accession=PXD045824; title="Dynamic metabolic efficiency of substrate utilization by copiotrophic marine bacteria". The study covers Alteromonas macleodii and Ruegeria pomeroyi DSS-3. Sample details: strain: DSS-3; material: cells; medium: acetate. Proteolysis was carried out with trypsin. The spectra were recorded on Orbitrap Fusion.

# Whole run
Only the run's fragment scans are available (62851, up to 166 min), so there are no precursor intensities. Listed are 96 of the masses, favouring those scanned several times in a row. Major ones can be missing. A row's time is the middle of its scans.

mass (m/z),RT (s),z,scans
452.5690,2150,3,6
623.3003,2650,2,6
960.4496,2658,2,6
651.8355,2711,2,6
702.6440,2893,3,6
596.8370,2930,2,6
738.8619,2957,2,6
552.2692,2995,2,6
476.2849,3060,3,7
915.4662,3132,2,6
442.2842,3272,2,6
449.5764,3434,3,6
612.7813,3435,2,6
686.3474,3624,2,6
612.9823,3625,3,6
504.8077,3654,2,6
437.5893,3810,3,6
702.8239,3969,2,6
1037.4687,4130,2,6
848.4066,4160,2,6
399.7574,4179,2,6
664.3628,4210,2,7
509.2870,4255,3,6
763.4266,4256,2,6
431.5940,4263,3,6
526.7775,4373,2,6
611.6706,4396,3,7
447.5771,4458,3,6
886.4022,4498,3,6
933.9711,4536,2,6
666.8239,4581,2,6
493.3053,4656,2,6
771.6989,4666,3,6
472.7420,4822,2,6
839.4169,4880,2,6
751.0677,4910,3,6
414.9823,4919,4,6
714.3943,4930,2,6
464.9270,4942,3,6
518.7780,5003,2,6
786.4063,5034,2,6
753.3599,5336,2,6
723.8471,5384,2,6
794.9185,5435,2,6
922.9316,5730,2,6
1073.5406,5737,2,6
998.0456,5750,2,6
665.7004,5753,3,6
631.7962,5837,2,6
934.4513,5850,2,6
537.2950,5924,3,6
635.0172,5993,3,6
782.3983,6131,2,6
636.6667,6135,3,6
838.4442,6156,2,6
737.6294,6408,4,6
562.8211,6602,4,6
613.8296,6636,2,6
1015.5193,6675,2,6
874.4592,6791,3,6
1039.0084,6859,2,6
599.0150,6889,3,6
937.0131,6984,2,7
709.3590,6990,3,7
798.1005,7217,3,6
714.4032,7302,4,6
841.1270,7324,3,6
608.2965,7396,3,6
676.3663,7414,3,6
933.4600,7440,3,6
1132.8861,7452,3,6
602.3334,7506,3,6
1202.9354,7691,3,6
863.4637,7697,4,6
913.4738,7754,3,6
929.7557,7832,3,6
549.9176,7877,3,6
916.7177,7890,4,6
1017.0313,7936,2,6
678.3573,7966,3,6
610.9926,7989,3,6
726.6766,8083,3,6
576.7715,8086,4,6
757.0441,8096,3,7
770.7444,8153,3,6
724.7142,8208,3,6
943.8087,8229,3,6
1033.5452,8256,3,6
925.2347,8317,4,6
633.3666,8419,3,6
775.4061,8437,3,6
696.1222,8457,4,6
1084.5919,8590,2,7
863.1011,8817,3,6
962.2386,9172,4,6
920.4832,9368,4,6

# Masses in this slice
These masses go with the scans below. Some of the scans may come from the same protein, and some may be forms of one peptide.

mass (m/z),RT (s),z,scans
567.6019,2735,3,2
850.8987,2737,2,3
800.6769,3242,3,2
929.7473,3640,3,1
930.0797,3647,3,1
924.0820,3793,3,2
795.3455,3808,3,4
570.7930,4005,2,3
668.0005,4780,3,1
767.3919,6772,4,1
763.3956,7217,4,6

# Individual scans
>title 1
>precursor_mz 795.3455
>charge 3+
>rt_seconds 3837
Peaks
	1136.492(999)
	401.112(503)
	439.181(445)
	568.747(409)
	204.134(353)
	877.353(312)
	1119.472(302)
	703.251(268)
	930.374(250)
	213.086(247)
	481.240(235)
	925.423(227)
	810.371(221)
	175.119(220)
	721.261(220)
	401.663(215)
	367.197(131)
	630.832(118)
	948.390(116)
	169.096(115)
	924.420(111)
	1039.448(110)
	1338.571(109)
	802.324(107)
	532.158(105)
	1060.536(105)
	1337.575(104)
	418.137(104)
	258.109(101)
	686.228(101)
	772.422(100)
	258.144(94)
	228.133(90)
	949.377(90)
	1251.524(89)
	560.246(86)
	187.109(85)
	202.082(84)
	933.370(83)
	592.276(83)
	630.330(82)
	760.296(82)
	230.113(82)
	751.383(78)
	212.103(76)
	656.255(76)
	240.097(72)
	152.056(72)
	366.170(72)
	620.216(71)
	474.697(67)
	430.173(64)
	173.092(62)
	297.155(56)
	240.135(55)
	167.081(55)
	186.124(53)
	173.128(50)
Assigned peaks:
ion	m/z
internal AT	173.092
y2-H2O	186.124
y2-NH3	187.109
internal SN	202.082
y2	204.134
internal NP	212.103
internal PD	213.086
internal VGA	228.133
a2	230.113
b2-H2O	240.097
internal TVG-H2O	240.135
b2	258.109
internal TVG	258.144
y3	367.197
b3-NH3	401.112
b3	418.137
y4	481.240
b4-NH3	532.158
y10-NH3++	560.246
y10++	568.747
y5-NH3	592.276
b5	620.216
b6-H2O	703.251
b6	721.261
b7-H2O	802.324
y7	810.371
b8	877.353
y8	924.420
b9-H2O	930.374
b9	948.390
y9	1039.448
y10-NH3	1119.472
y10	1136.492
y12	1337.575
y12 M+1	1338.571
Candidate: QEC(+57.02)MATVGAVSNPDNSNQNYGK
P(correct): 99%
Runners-up: n/a
Source protein: Large ribosomal subunit protein uL2 (rplB, Q5LW59)

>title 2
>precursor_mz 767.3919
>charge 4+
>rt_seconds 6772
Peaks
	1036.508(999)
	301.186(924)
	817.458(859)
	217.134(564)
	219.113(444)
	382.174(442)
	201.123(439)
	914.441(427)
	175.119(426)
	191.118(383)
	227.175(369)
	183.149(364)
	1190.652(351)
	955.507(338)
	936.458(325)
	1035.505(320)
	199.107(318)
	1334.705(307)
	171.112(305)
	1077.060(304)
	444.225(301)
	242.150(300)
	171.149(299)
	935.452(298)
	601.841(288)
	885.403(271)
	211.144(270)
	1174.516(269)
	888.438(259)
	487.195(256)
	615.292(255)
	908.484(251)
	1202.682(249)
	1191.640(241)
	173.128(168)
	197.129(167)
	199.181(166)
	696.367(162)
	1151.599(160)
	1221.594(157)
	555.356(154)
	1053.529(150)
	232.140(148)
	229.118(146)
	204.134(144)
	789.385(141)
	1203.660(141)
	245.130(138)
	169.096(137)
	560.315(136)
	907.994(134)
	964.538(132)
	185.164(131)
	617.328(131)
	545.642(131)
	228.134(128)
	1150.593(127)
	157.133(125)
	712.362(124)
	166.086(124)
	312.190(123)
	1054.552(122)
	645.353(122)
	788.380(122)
Assigned peaks:
ion	m/z
y2	204.134
y3	301.186
internal PGNAM(+15.99)	487.195
y5	560.315
b7	696.367
y15++	817.458
b9	914.441
y20++	1077.060
y21++	1150.593
Candidate: ADIKPGNAM(+15.99)PFSGMPIGTIVHNIEMKPGK
P(correct): 90%
Runners-up: n/a
Source protein: Large ribosomal subunit protein uL2 (rplB, Q5LW59)
Likely interfering peptide: TPLWFGDVVEAGGGK, charge 2, m/z 766.89; its peaks: b2 199.107, b3 312.190, y7 617.328, y10 888.438, y11 1035.505, y12 1221.594

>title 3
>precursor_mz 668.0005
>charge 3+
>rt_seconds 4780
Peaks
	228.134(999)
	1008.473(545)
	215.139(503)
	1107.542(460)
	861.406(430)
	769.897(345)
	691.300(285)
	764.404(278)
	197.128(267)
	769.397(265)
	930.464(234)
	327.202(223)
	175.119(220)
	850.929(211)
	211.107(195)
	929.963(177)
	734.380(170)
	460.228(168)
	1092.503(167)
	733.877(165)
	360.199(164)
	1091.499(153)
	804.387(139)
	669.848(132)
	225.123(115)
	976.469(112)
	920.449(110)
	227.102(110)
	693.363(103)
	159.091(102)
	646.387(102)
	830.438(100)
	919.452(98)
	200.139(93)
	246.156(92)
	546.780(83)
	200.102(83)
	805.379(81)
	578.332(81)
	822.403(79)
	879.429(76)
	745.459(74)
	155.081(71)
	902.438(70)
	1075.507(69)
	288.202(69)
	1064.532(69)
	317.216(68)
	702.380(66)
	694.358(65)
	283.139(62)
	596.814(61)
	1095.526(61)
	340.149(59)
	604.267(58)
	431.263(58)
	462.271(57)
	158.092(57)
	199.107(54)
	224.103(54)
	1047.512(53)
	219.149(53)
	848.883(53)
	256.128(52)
Assigned peaks:
ion	m/z
y1-NH3	158.092
y1	175.119
b3	200.102
b4-H2O	283.139
y2	288.202
y10++	546.780
y12++	669.848
y13++	733.877
y13++ M+1	734.380
y7	764.404
y14++	769.397
y14++ M+1	769.897
b17-NH3++	848.883
y15++	850.929
y8	879.429
y17++	929.963
y17++ M+1	930.464
Candidate: AAGTYAQFVGRDGGYAQIR isolated at M+1
P(correct): 99%
Runners-up: n/a
Source protein: Large ribosomal subunit protein uL2 (rplB, Q5LW59)

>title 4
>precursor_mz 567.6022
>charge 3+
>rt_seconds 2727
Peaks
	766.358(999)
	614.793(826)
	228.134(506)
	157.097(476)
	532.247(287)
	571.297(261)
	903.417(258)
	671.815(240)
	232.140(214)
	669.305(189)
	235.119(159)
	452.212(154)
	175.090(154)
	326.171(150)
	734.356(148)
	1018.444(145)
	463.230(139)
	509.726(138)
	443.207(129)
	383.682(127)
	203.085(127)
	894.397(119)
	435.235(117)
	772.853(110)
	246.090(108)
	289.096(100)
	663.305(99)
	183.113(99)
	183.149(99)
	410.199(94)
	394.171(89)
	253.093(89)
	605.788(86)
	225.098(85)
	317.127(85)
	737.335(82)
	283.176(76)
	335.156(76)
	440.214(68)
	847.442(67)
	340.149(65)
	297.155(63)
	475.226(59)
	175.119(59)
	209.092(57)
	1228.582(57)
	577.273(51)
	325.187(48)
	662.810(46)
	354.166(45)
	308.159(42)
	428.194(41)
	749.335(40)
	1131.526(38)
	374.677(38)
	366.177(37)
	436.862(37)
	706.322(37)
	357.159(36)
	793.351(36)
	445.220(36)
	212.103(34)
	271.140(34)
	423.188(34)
Assigned peaks:
ion	m/z
b2	157.097
internal AM-CO	175.090
y1	175.119
internal AM	203.085
internal NP	212.103
internal DH-CO	225.098
b3	228.134
y2	232.140
internal HP	235.119
internal MN	246.090
internal DH	253.093
internal AMN	317.127
internal NPI	325.187
internal PID	326.171
y7++	335.156
internal IDH	366.177
y8-H2O++	374.677
y8++	383.682
internal NPID	440.214
y9-H2O++	443.207
y9++	452.212
internal PIDH	463.230
y5	475.226
y10++	509.726
y6	532.247
y12-H2O++	605.788
y12++	614.793
y13-H2O++	662.810
y13-NH3++	663.305
y7	669.305
y13++	671.815
y14++	737.335
y8-NH3	749.335
y8	766.358
y15++	772.853
y9	903.417
y10	1018.444
y11	1131.526
y12	1228.582
Candidate: GVAMNPIDHPHGGGEGR
P(correct): 99%
Runners-up: n/a
Source protein: Large ribosomal subunit protein uL2 (rplB, Q5LW59)
Likely interfering peptide: AGC(+57.02)LYPNNAR, charge 2, m/z 568.27; its peaks: b3 289.096, y5 571.297, y6 734.356, y7 847.442

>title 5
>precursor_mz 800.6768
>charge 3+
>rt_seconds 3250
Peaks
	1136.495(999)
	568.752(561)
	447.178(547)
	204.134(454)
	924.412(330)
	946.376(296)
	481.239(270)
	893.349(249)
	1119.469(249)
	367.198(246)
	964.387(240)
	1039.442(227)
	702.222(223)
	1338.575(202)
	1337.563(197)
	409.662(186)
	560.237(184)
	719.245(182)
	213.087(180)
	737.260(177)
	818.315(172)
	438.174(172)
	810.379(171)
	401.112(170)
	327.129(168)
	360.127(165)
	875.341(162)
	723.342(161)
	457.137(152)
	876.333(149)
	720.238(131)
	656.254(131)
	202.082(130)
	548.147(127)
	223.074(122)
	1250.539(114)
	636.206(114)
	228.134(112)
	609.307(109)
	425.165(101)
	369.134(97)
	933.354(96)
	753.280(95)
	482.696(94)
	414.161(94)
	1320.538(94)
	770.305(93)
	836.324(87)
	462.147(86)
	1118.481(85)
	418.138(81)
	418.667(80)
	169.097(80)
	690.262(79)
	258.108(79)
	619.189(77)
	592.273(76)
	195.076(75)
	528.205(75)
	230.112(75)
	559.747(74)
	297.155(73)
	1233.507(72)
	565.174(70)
Relative to scan 1, this peptide measures about 15.99 Da heavier. The peaks in common include that scan's y3, y4, y7, y8, y9, y10, y10++ and y12. Moved by the same mass: that scan's b5 to 636.206, b6 to 737.260, b8 to 893.349, b9 to 964.387.
Assigned peaks:
ion	m/z
internal SN	202.082
y2	204.134
internal PD	213.087
internal VGA	228.134
a2	230.112
b2	258.108
internal NPD	327.129
y3	367.198
b3-NH3	401.112
internal SNPD	414.161
b3	418.138
y4	481.239
internal PDNSN	528.205
b4-NH3	548.147
y10-H2O++	559.747
y10-NH3++	560.237
b4	565.174
y10++	568.752
y5-NH3	592.273
b5-NH3	619.189
b5	636.206
b6-H2O	719.245
b6-NH3	720.238
y6	723.342
b6	737.260
y7	810.379
b7-H2O	818.315
b7	836.324
b8-H2O	875.341
b8	893.349
y8	924.412
b9-H2O	946.376
b9	964.387
y9	1039.442
y10-H2O	1118.481
y10-NH3	1119.469
y10	1136.495
y11-NH3	1233.507
y11	1250.539
y12-NH3	1320.538
y12	1337.563
y12 M+1	1338.575
Candidate: QEC(+57.02)M(+15.99)ATVGAVSNPDNSNQNYGK
P(correct): 99%
Runners-up: n/a
Source protein: Large ribosomal subunit protein uL2 (rplB, Q5LW59)

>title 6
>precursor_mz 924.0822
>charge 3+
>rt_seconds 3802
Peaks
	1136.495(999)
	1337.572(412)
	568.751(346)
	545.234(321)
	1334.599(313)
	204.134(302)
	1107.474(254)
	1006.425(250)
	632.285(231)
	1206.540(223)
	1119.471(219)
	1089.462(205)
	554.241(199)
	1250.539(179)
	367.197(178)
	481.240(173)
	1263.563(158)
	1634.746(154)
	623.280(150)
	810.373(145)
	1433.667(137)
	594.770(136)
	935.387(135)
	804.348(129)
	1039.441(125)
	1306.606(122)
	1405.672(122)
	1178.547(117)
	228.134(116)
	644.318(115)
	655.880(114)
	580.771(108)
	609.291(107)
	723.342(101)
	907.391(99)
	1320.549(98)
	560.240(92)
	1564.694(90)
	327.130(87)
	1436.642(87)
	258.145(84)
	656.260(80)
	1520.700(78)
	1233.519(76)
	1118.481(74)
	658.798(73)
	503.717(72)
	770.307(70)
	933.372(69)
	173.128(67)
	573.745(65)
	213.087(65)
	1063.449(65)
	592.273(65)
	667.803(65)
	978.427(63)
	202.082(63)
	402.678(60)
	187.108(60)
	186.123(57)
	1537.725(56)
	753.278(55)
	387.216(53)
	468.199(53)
Compared with scan 1, this peptide measures about 386.21 Da heavier. Shared peaks include that scan's y2, y3, y4, y7, y9, y10, y10++ and y12. Shifted by that mass: scan 1's b2 to 644.318 (b5 here), b3 to 804.348 (b6 here), b5 to 1006.425 (b8 here), b6 to 1107.474 (b9 here), b8 to 1263.563 (b11 here).
Assigned peaks:
ion	m/z
y2-H2O	186.123
y2-NH3	187.108
internal SN	202.082
y2	204.134
internal PD	213.087
internal VGA	228.134
b4++	258.145
internal NPD	327.130
y3	367.197
b3	387.216
b6++	402.678
b7++	468.199
y4	481.240
b8++	503.717
b9-H2O++	545.234
b9++	554.241
y10-NH3++	560.240
y10++	568.751
y5-NH3	592.273
b10-H2O++	594.770
b11-H2O++	623.280
b11++	632.285
b5	644.318
internal PDNSNQ	656.260
b12-H2O++	658.798
b12++	667.803
y6	723.342
b6	804.348
y7	810.373
y8-NH3	907.391
b7	935.387
a8	978.427
b8	1006.425
y9	1039.441
b9-H2O	1089.462
b9	1107.474
y10-H2O	1118.481
y10-NH3	1119.471
y10	1136.495
a10	1178.547
b10	1206.540
y11-NH3	1233.519
y11	1250.539
b11	1263.563
a12	1306.606
y12-NH3	1320.549
b12	1334.599
y12	1337.572
a13	1405.672
b13	1433.667
y13	1436.642
b14	1520.700
y15	1564.694
b15	1634.746
Candidate: MVRQEC(+57.02)MATVGAVSNPDNSNQNYGK
P(correct): 99%
Runners-up: n/a
Source protein: Large ribosomal subunit protein uL2 (rplB, Q5LW59)

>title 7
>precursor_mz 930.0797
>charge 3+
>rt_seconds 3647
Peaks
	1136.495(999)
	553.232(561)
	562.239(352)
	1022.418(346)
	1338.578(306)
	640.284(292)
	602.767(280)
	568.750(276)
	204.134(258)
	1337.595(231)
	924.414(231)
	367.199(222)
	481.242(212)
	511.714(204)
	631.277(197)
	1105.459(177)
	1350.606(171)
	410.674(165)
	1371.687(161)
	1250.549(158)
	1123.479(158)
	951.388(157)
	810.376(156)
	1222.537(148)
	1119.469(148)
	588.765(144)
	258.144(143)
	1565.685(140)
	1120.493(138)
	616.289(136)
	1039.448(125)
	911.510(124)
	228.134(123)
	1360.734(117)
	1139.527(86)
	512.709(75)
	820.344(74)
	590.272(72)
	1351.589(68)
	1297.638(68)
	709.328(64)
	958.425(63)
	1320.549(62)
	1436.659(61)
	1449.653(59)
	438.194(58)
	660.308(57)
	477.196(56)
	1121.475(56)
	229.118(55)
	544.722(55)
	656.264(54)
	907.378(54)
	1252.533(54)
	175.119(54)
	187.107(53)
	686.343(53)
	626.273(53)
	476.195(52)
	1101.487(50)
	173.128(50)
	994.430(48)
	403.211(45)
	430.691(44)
Assigned peaks:
ion	m/z
y2-NH3	187.107
y2	204.134
internal VGA	228.134
internal TVG	258.144
y3	367.199
b3	403.211
b6++	410.674
b7++	476.195
y4	481.242
b8++	511.714
b9-H2O++	553.232
b9++	562.239
y10++	568.750
b10-H2O++	602.767
y11++	626.273
b11-H2O++	631.277
b11++	640.284
internal PDNSNQ	656.264
b5	660.308
y7	810.376
b6	820.344
y8-NH3	907.378
y8	924.414
b7	951.388
b8-CH4SO	958.425
a8	994.430
b8	1022.418
y9	1039.448
b9-H2O	1105.459
y10-NH3	1119.469
b9	1123.479
y10	1136.495
b10	1222.537
y12-H2O	1320.549
y12	1338.578
b12	1350.606
b13	1449.653
y15	1565.685
Candidate: M(+15.99)VRQEC(+57.02)MATVGAVSN(+0.98)PDNSNQNYGK isolated at M+1
P(correct): 60%
Runners-up: M(+15.99)VRQEC(+57.02)MATVGAVSNPDNSNQNYGK isolated at M+2 [30%]
Source protein: Large ribosomal subunit protein uL2 (rplB, Q5LW59)

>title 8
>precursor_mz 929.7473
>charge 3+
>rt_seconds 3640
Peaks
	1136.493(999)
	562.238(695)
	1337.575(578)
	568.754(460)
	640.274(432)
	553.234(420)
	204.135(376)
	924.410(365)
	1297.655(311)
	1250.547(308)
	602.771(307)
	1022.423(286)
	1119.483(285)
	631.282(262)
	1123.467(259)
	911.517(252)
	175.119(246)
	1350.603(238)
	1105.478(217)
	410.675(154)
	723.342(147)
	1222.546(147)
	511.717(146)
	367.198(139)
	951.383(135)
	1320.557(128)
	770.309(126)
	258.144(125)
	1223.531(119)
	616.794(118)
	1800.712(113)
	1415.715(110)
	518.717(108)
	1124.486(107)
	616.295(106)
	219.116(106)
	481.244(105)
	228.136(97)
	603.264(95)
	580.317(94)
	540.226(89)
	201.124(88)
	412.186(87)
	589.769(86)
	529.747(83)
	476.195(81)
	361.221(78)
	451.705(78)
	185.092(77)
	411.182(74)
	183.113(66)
Assigned peaks:
ion	m/z
b2-CH4SO	183.113
internal TV	201.124
y2	204.135
a2	219.116
internal VGA	228.136
internal TVG	258.144
y3	367.198
b6++	410.675
b7++	476.195
y4	481.244
b8++	511.717
b9-H2O++	553.234
b9++	562.238
y10++	568.754
b10-H2O++	602.771
b10-NH3++	603.264
b11-H2O++	631.282
b11++	640.274
y6	723.342
y8	924.410
b7	951.383
b8	1022.423
b9-H2O	1105.478
y10-NH3	1119.483
b9	1123.467
y10	1136.493
b10	1222.546
y11	1250.547
b24++	1320.557
y12	1337.575
b12	1350.603
Candidate: M(+15.99)VRQEC(+57.02)MATVGAVSNPDNSNQNYGK isolated at M+1
P(correct): 85%
Runners-up: MVRQEC(+57.02)M(+15.99)ATVGAVSNPDNSNQNYGK isolated at M+1 [10%]
Source protein: Large ribosomal subunit protein uL2 (rplB, Q5LW59)

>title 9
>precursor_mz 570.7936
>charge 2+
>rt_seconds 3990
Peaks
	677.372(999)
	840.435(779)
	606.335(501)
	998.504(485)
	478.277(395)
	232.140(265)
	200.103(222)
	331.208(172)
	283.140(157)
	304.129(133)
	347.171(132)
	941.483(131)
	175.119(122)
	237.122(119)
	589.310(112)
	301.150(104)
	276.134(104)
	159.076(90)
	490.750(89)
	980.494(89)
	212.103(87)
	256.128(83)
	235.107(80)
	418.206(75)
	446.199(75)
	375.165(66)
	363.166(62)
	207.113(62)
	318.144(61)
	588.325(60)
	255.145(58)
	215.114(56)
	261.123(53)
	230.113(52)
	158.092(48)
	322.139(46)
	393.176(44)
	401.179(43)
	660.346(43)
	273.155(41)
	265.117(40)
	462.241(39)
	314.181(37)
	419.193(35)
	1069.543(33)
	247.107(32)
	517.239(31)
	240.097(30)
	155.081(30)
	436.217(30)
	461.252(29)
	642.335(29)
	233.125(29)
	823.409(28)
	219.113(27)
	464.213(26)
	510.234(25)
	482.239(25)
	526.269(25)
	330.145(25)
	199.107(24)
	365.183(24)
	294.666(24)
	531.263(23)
Assigned peaks:
ion	m/z
y1-NH3	158.092
internal GT	159.076
y1	175.119
b3	200.103
internal YA-CO	207.113
internal AGT-H2O	212.103
y2-NH3	215.114
internal AGT	230.113
y2	232.140
internal YA	235.107
internal TY-CO	237.122
internal TY-H2O	247.107
internal TY	265.117
a4	273.155
internal QF	276.134
b4-H2O	283.140
b4	301.150
internal GTY-H2O	304.129
y3-NH3	314.181
internal GTY	322.139
y3	331.208
internal AQF	347.171
internal YAQ	363.166
internal AGTY	393.176
a5	436.217
b5-H2O	446.199
y4-NH3	461.252
y8-H2O++	462.241
b5	464.213
y4	478.277
y9-H2O++	490.750
internal YAQF	510.234
b6-H2O	517.239
y10-H2O++	526.269
y5-NH3	589.310
y5	606.335
y6-NH3	660.346
y6	677.372
y7-NH3	823.409
y7	840.435
y8	941.483
y9-H2O	980.494
y9	998.504
y10	1069.543
Candidate: AAGTYAQFVGR
P(correct): 99%
Runners-up: n/a
Source protein: Large ribosomal subunit protein uL2 (rplB, Q5LW59)

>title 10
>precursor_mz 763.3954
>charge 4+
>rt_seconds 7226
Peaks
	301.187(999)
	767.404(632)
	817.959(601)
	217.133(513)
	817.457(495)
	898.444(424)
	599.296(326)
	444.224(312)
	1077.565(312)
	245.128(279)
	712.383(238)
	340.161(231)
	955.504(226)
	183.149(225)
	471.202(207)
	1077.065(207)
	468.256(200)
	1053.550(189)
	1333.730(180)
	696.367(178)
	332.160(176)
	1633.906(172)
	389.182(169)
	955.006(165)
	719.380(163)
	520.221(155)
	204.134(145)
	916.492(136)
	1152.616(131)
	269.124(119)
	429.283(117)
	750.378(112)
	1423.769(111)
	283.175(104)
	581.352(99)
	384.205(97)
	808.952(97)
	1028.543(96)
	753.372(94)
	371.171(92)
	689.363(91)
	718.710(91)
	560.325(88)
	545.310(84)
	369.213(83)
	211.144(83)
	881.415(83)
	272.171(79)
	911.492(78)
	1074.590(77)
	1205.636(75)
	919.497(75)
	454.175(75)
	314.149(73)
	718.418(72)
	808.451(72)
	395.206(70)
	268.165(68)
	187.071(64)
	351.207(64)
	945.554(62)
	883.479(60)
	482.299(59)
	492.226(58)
Compared with scan 2, this peptide measures about 15.99 Da lighter. Shared peaks include scan 2's b7, y2, y3, y5, y15++ and y20++. Shifted by that mass: that scan's b9 to 898.444.
Assigned peaks:
ion	m/z
internal PI-CO	183.149
b2	187.071
y2	204.134
internal PI	211.144
internal PF-CO	217.133
internal PF	245.128
internal PIG	268.165
internal PGN	269.124
y3-H2O	283.175
y3	301.187
internal PFS-H2O	314.149
internal PFS	332.160
internal PGNA	340.161
internal PIGT	369.213
b8++	384.205
internal PFSG	389.182
y4	429.283
internal PGNAM	471.202
internal PIGTI	482.299
internal PFSGM	520.221
y15+++	545.310
y5	560.325
y6	689.363
b7	696.367
y13++	712.383
b22+++	750.378
b8	767.404
y15-H2O++	808.451
y15-NH3++	808.952
y15++	817.457
y15++ M+1	817.959
b9-NH3	881.415
b9	898.444
y17++	911.492
y8	916.492
y18++	955.006
y27+++	955.504
y19++	1028.543
y9	1053.550
y20++	1077.065
y20++ M+1	1077.565
y10	1152.616
y13	1423.769
y15	1633.906
Candidate: ADIKPGNAMPFSGMPIGTIVHNIEMKPGK
P(correct): 99%
Runners-up: n/a
Source protein: Large ribosomal subunit protein uL2 (rplB, Q5LW59)

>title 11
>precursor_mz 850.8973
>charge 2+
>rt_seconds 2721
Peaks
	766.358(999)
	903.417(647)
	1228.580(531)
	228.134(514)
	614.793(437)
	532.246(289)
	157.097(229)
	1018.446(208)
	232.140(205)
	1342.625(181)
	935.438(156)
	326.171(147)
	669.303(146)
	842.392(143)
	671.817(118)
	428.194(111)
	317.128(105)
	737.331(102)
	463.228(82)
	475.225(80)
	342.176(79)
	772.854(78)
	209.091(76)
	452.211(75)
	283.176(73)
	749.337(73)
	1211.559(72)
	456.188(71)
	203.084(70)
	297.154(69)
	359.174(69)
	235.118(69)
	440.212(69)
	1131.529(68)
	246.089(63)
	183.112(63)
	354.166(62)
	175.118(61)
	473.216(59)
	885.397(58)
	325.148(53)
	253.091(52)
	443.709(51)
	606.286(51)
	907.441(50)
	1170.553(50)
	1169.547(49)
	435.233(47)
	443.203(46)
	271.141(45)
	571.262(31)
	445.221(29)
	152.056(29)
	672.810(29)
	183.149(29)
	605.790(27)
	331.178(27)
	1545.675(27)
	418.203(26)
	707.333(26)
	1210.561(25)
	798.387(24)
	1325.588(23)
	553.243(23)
The same neutral mass as scan 4, in a different charge state and at about the same time. Shared peaks include that scan's y9++, y10, y11, y12, y12++, y13++, y14++ and y15++.
Assigned peaks:
ion	m/z
b2	157.097
y1	175.118
internal AM	203.084
b3	228.134
y2	232.140
internal HP	235.118
internal MN	246.089
internal DH	253.091
internal AMN	317.128
internal PID	326.171
a4	331.178
b4	359.174
y4	418.203
internal NPID	440.212
y9-H2O++	443.203
a5	445.221
y9++	452.211
b5-NH3	456.188
internal PIDH	463.228
b5	473.216
y5	475.225
y6	532.246
b6-NH3	553.243
y12-H2O++	605.790
y12-NH3++	606.286
y12++	614.793
y7	669.303
y13++	671.817
y14++	737.331
y8-NH3	749.337
y8	766.358
y15++	772.854
b8	798.387
precursor-NH3++	842.392
y9	903.417
a9	907.441
b9	935.438
y10	1018.446
y11	1131.529
b11	1169.547
b11 M+1	1170.553
y12-H2O	1210.561
y12-NH3	1211.559
y12	1228.580
y13-NH3	1325.588
y13	1342.625
Candidate: GVAMNPIDHPHGGGEGR
P(correct): 99%
Runners-up: n/a
Source protein: Large ribosomal subunit protein uL2 (rplB, Q5LW59)

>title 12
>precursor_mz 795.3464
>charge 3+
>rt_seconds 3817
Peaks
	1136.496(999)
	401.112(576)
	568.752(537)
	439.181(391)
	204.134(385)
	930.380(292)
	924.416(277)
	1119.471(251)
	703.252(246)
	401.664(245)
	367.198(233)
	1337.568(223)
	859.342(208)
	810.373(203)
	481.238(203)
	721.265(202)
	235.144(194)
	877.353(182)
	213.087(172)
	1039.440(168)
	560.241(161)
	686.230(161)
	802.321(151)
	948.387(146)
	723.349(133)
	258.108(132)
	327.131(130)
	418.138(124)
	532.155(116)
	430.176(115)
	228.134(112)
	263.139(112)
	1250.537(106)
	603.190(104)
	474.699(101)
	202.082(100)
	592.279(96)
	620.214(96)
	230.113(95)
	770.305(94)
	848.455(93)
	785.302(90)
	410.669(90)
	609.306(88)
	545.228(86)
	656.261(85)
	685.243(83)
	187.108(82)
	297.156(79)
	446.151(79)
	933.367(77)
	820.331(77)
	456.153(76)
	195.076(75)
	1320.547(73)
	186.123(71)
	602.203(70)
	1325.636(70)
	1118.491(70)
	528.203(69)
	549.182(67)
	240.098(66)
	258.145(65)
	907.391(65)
The same precursor as scan 1 and at about the same time. Recurring here: that scan's y3, y4, y7, y8, y9, y10, y10++ and y12.
Assigned peaks:
ion	m/z
y2-H2O	186.123
y2-NH3	187.108
internal SN	202.082
y2	204.134
internal PD	213.087
internal VGA	228.134
a2	230.113
b2-H2O	240.098
b2	258.108
internal TVG	258.145
internal NPD	327.131
y3	367.198
b3-NH3	401.112
b3	418.138
y4	481.238
internal PDNSN	528.203
b4-NH3	532.155
b4	549.182
y10-NH3++	560.241
y10++	568.752
b5-H2O	602.203
b5-NH3	603.190
b5	620.214
internal PDNSNQ	656.261
b6-H2O	703.252
b6	721.265
b7-H2O	802.321
y7	810.373
b7	820.331
b8-H2O	859.342
b8	877.353
y8-NH3	907.391
y8	924.416
b9-H2O	930.380
b9	948.387
y9	1039.440
y10-H2O	1118.491
y10-NH3	1119.471
y10	1136.496
y11	1250.537
y12-NH3	1320.547
y12	1337.568
Candidate: QEC(+57.02)MATVGAVSNPDNSNQNYGK
P(correct): 99%
Runners-up: n/a
Source protein: Large ribosomal subunit protein uL2 (rplB, Q5LW59)

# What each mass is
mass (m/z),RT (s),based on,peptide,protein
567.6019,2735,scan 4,GVAMNPIDHPHGGGEGR,rplB
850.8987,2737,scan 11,GVAMNPIDHPHGGGEGR,rplB
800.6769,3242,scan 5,QEC(+57.02)M(+15.99)ATVGAVSNPDNSNQNYGK,rplB
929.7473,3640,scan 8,M(+15.99)VRQEC(+57.02)MATVGAVSNPDNSNQNYGK isolated at M+1 (site uncertain),rplB
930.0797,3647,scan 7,M(+15.99)VRQEC(+57.02)MATVGAVSN(+0.98)PDNSNQNYGK isolated at M+1 (uncertain),rplB
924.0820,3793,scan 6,MVRQEC(+57.02)MATVGAVSNPDNSNQNYGK,rplB
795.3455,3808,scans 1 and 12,QEC(+57.02)MATVGAVSNPDNSNQNYGK,rplB
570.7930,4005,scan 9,AAGTYAQFVGR,rplB
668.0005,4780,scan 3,AAGTYAQFVGRDGGYAQIR isolated at M+1,rplB
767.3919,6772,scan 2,ADIKPGNAM(+15.99)PFSGMPIGTIVHNIEMKPGK,rplB
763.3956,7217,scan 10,ADIKPGNAMPFSGMPIGTIVHNIEMKPGK,rplB

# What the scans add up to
- Scans 1, 2, 3, 4, 5, 6, 7, 8, 9, 10, 11 and 12: 6 peptides of Large ribosomal subunit protein uL2 (rplB, Q5LW59). These scans cover residues 122-150, 157-175, 183-207 and 222-238 of its 280 residues.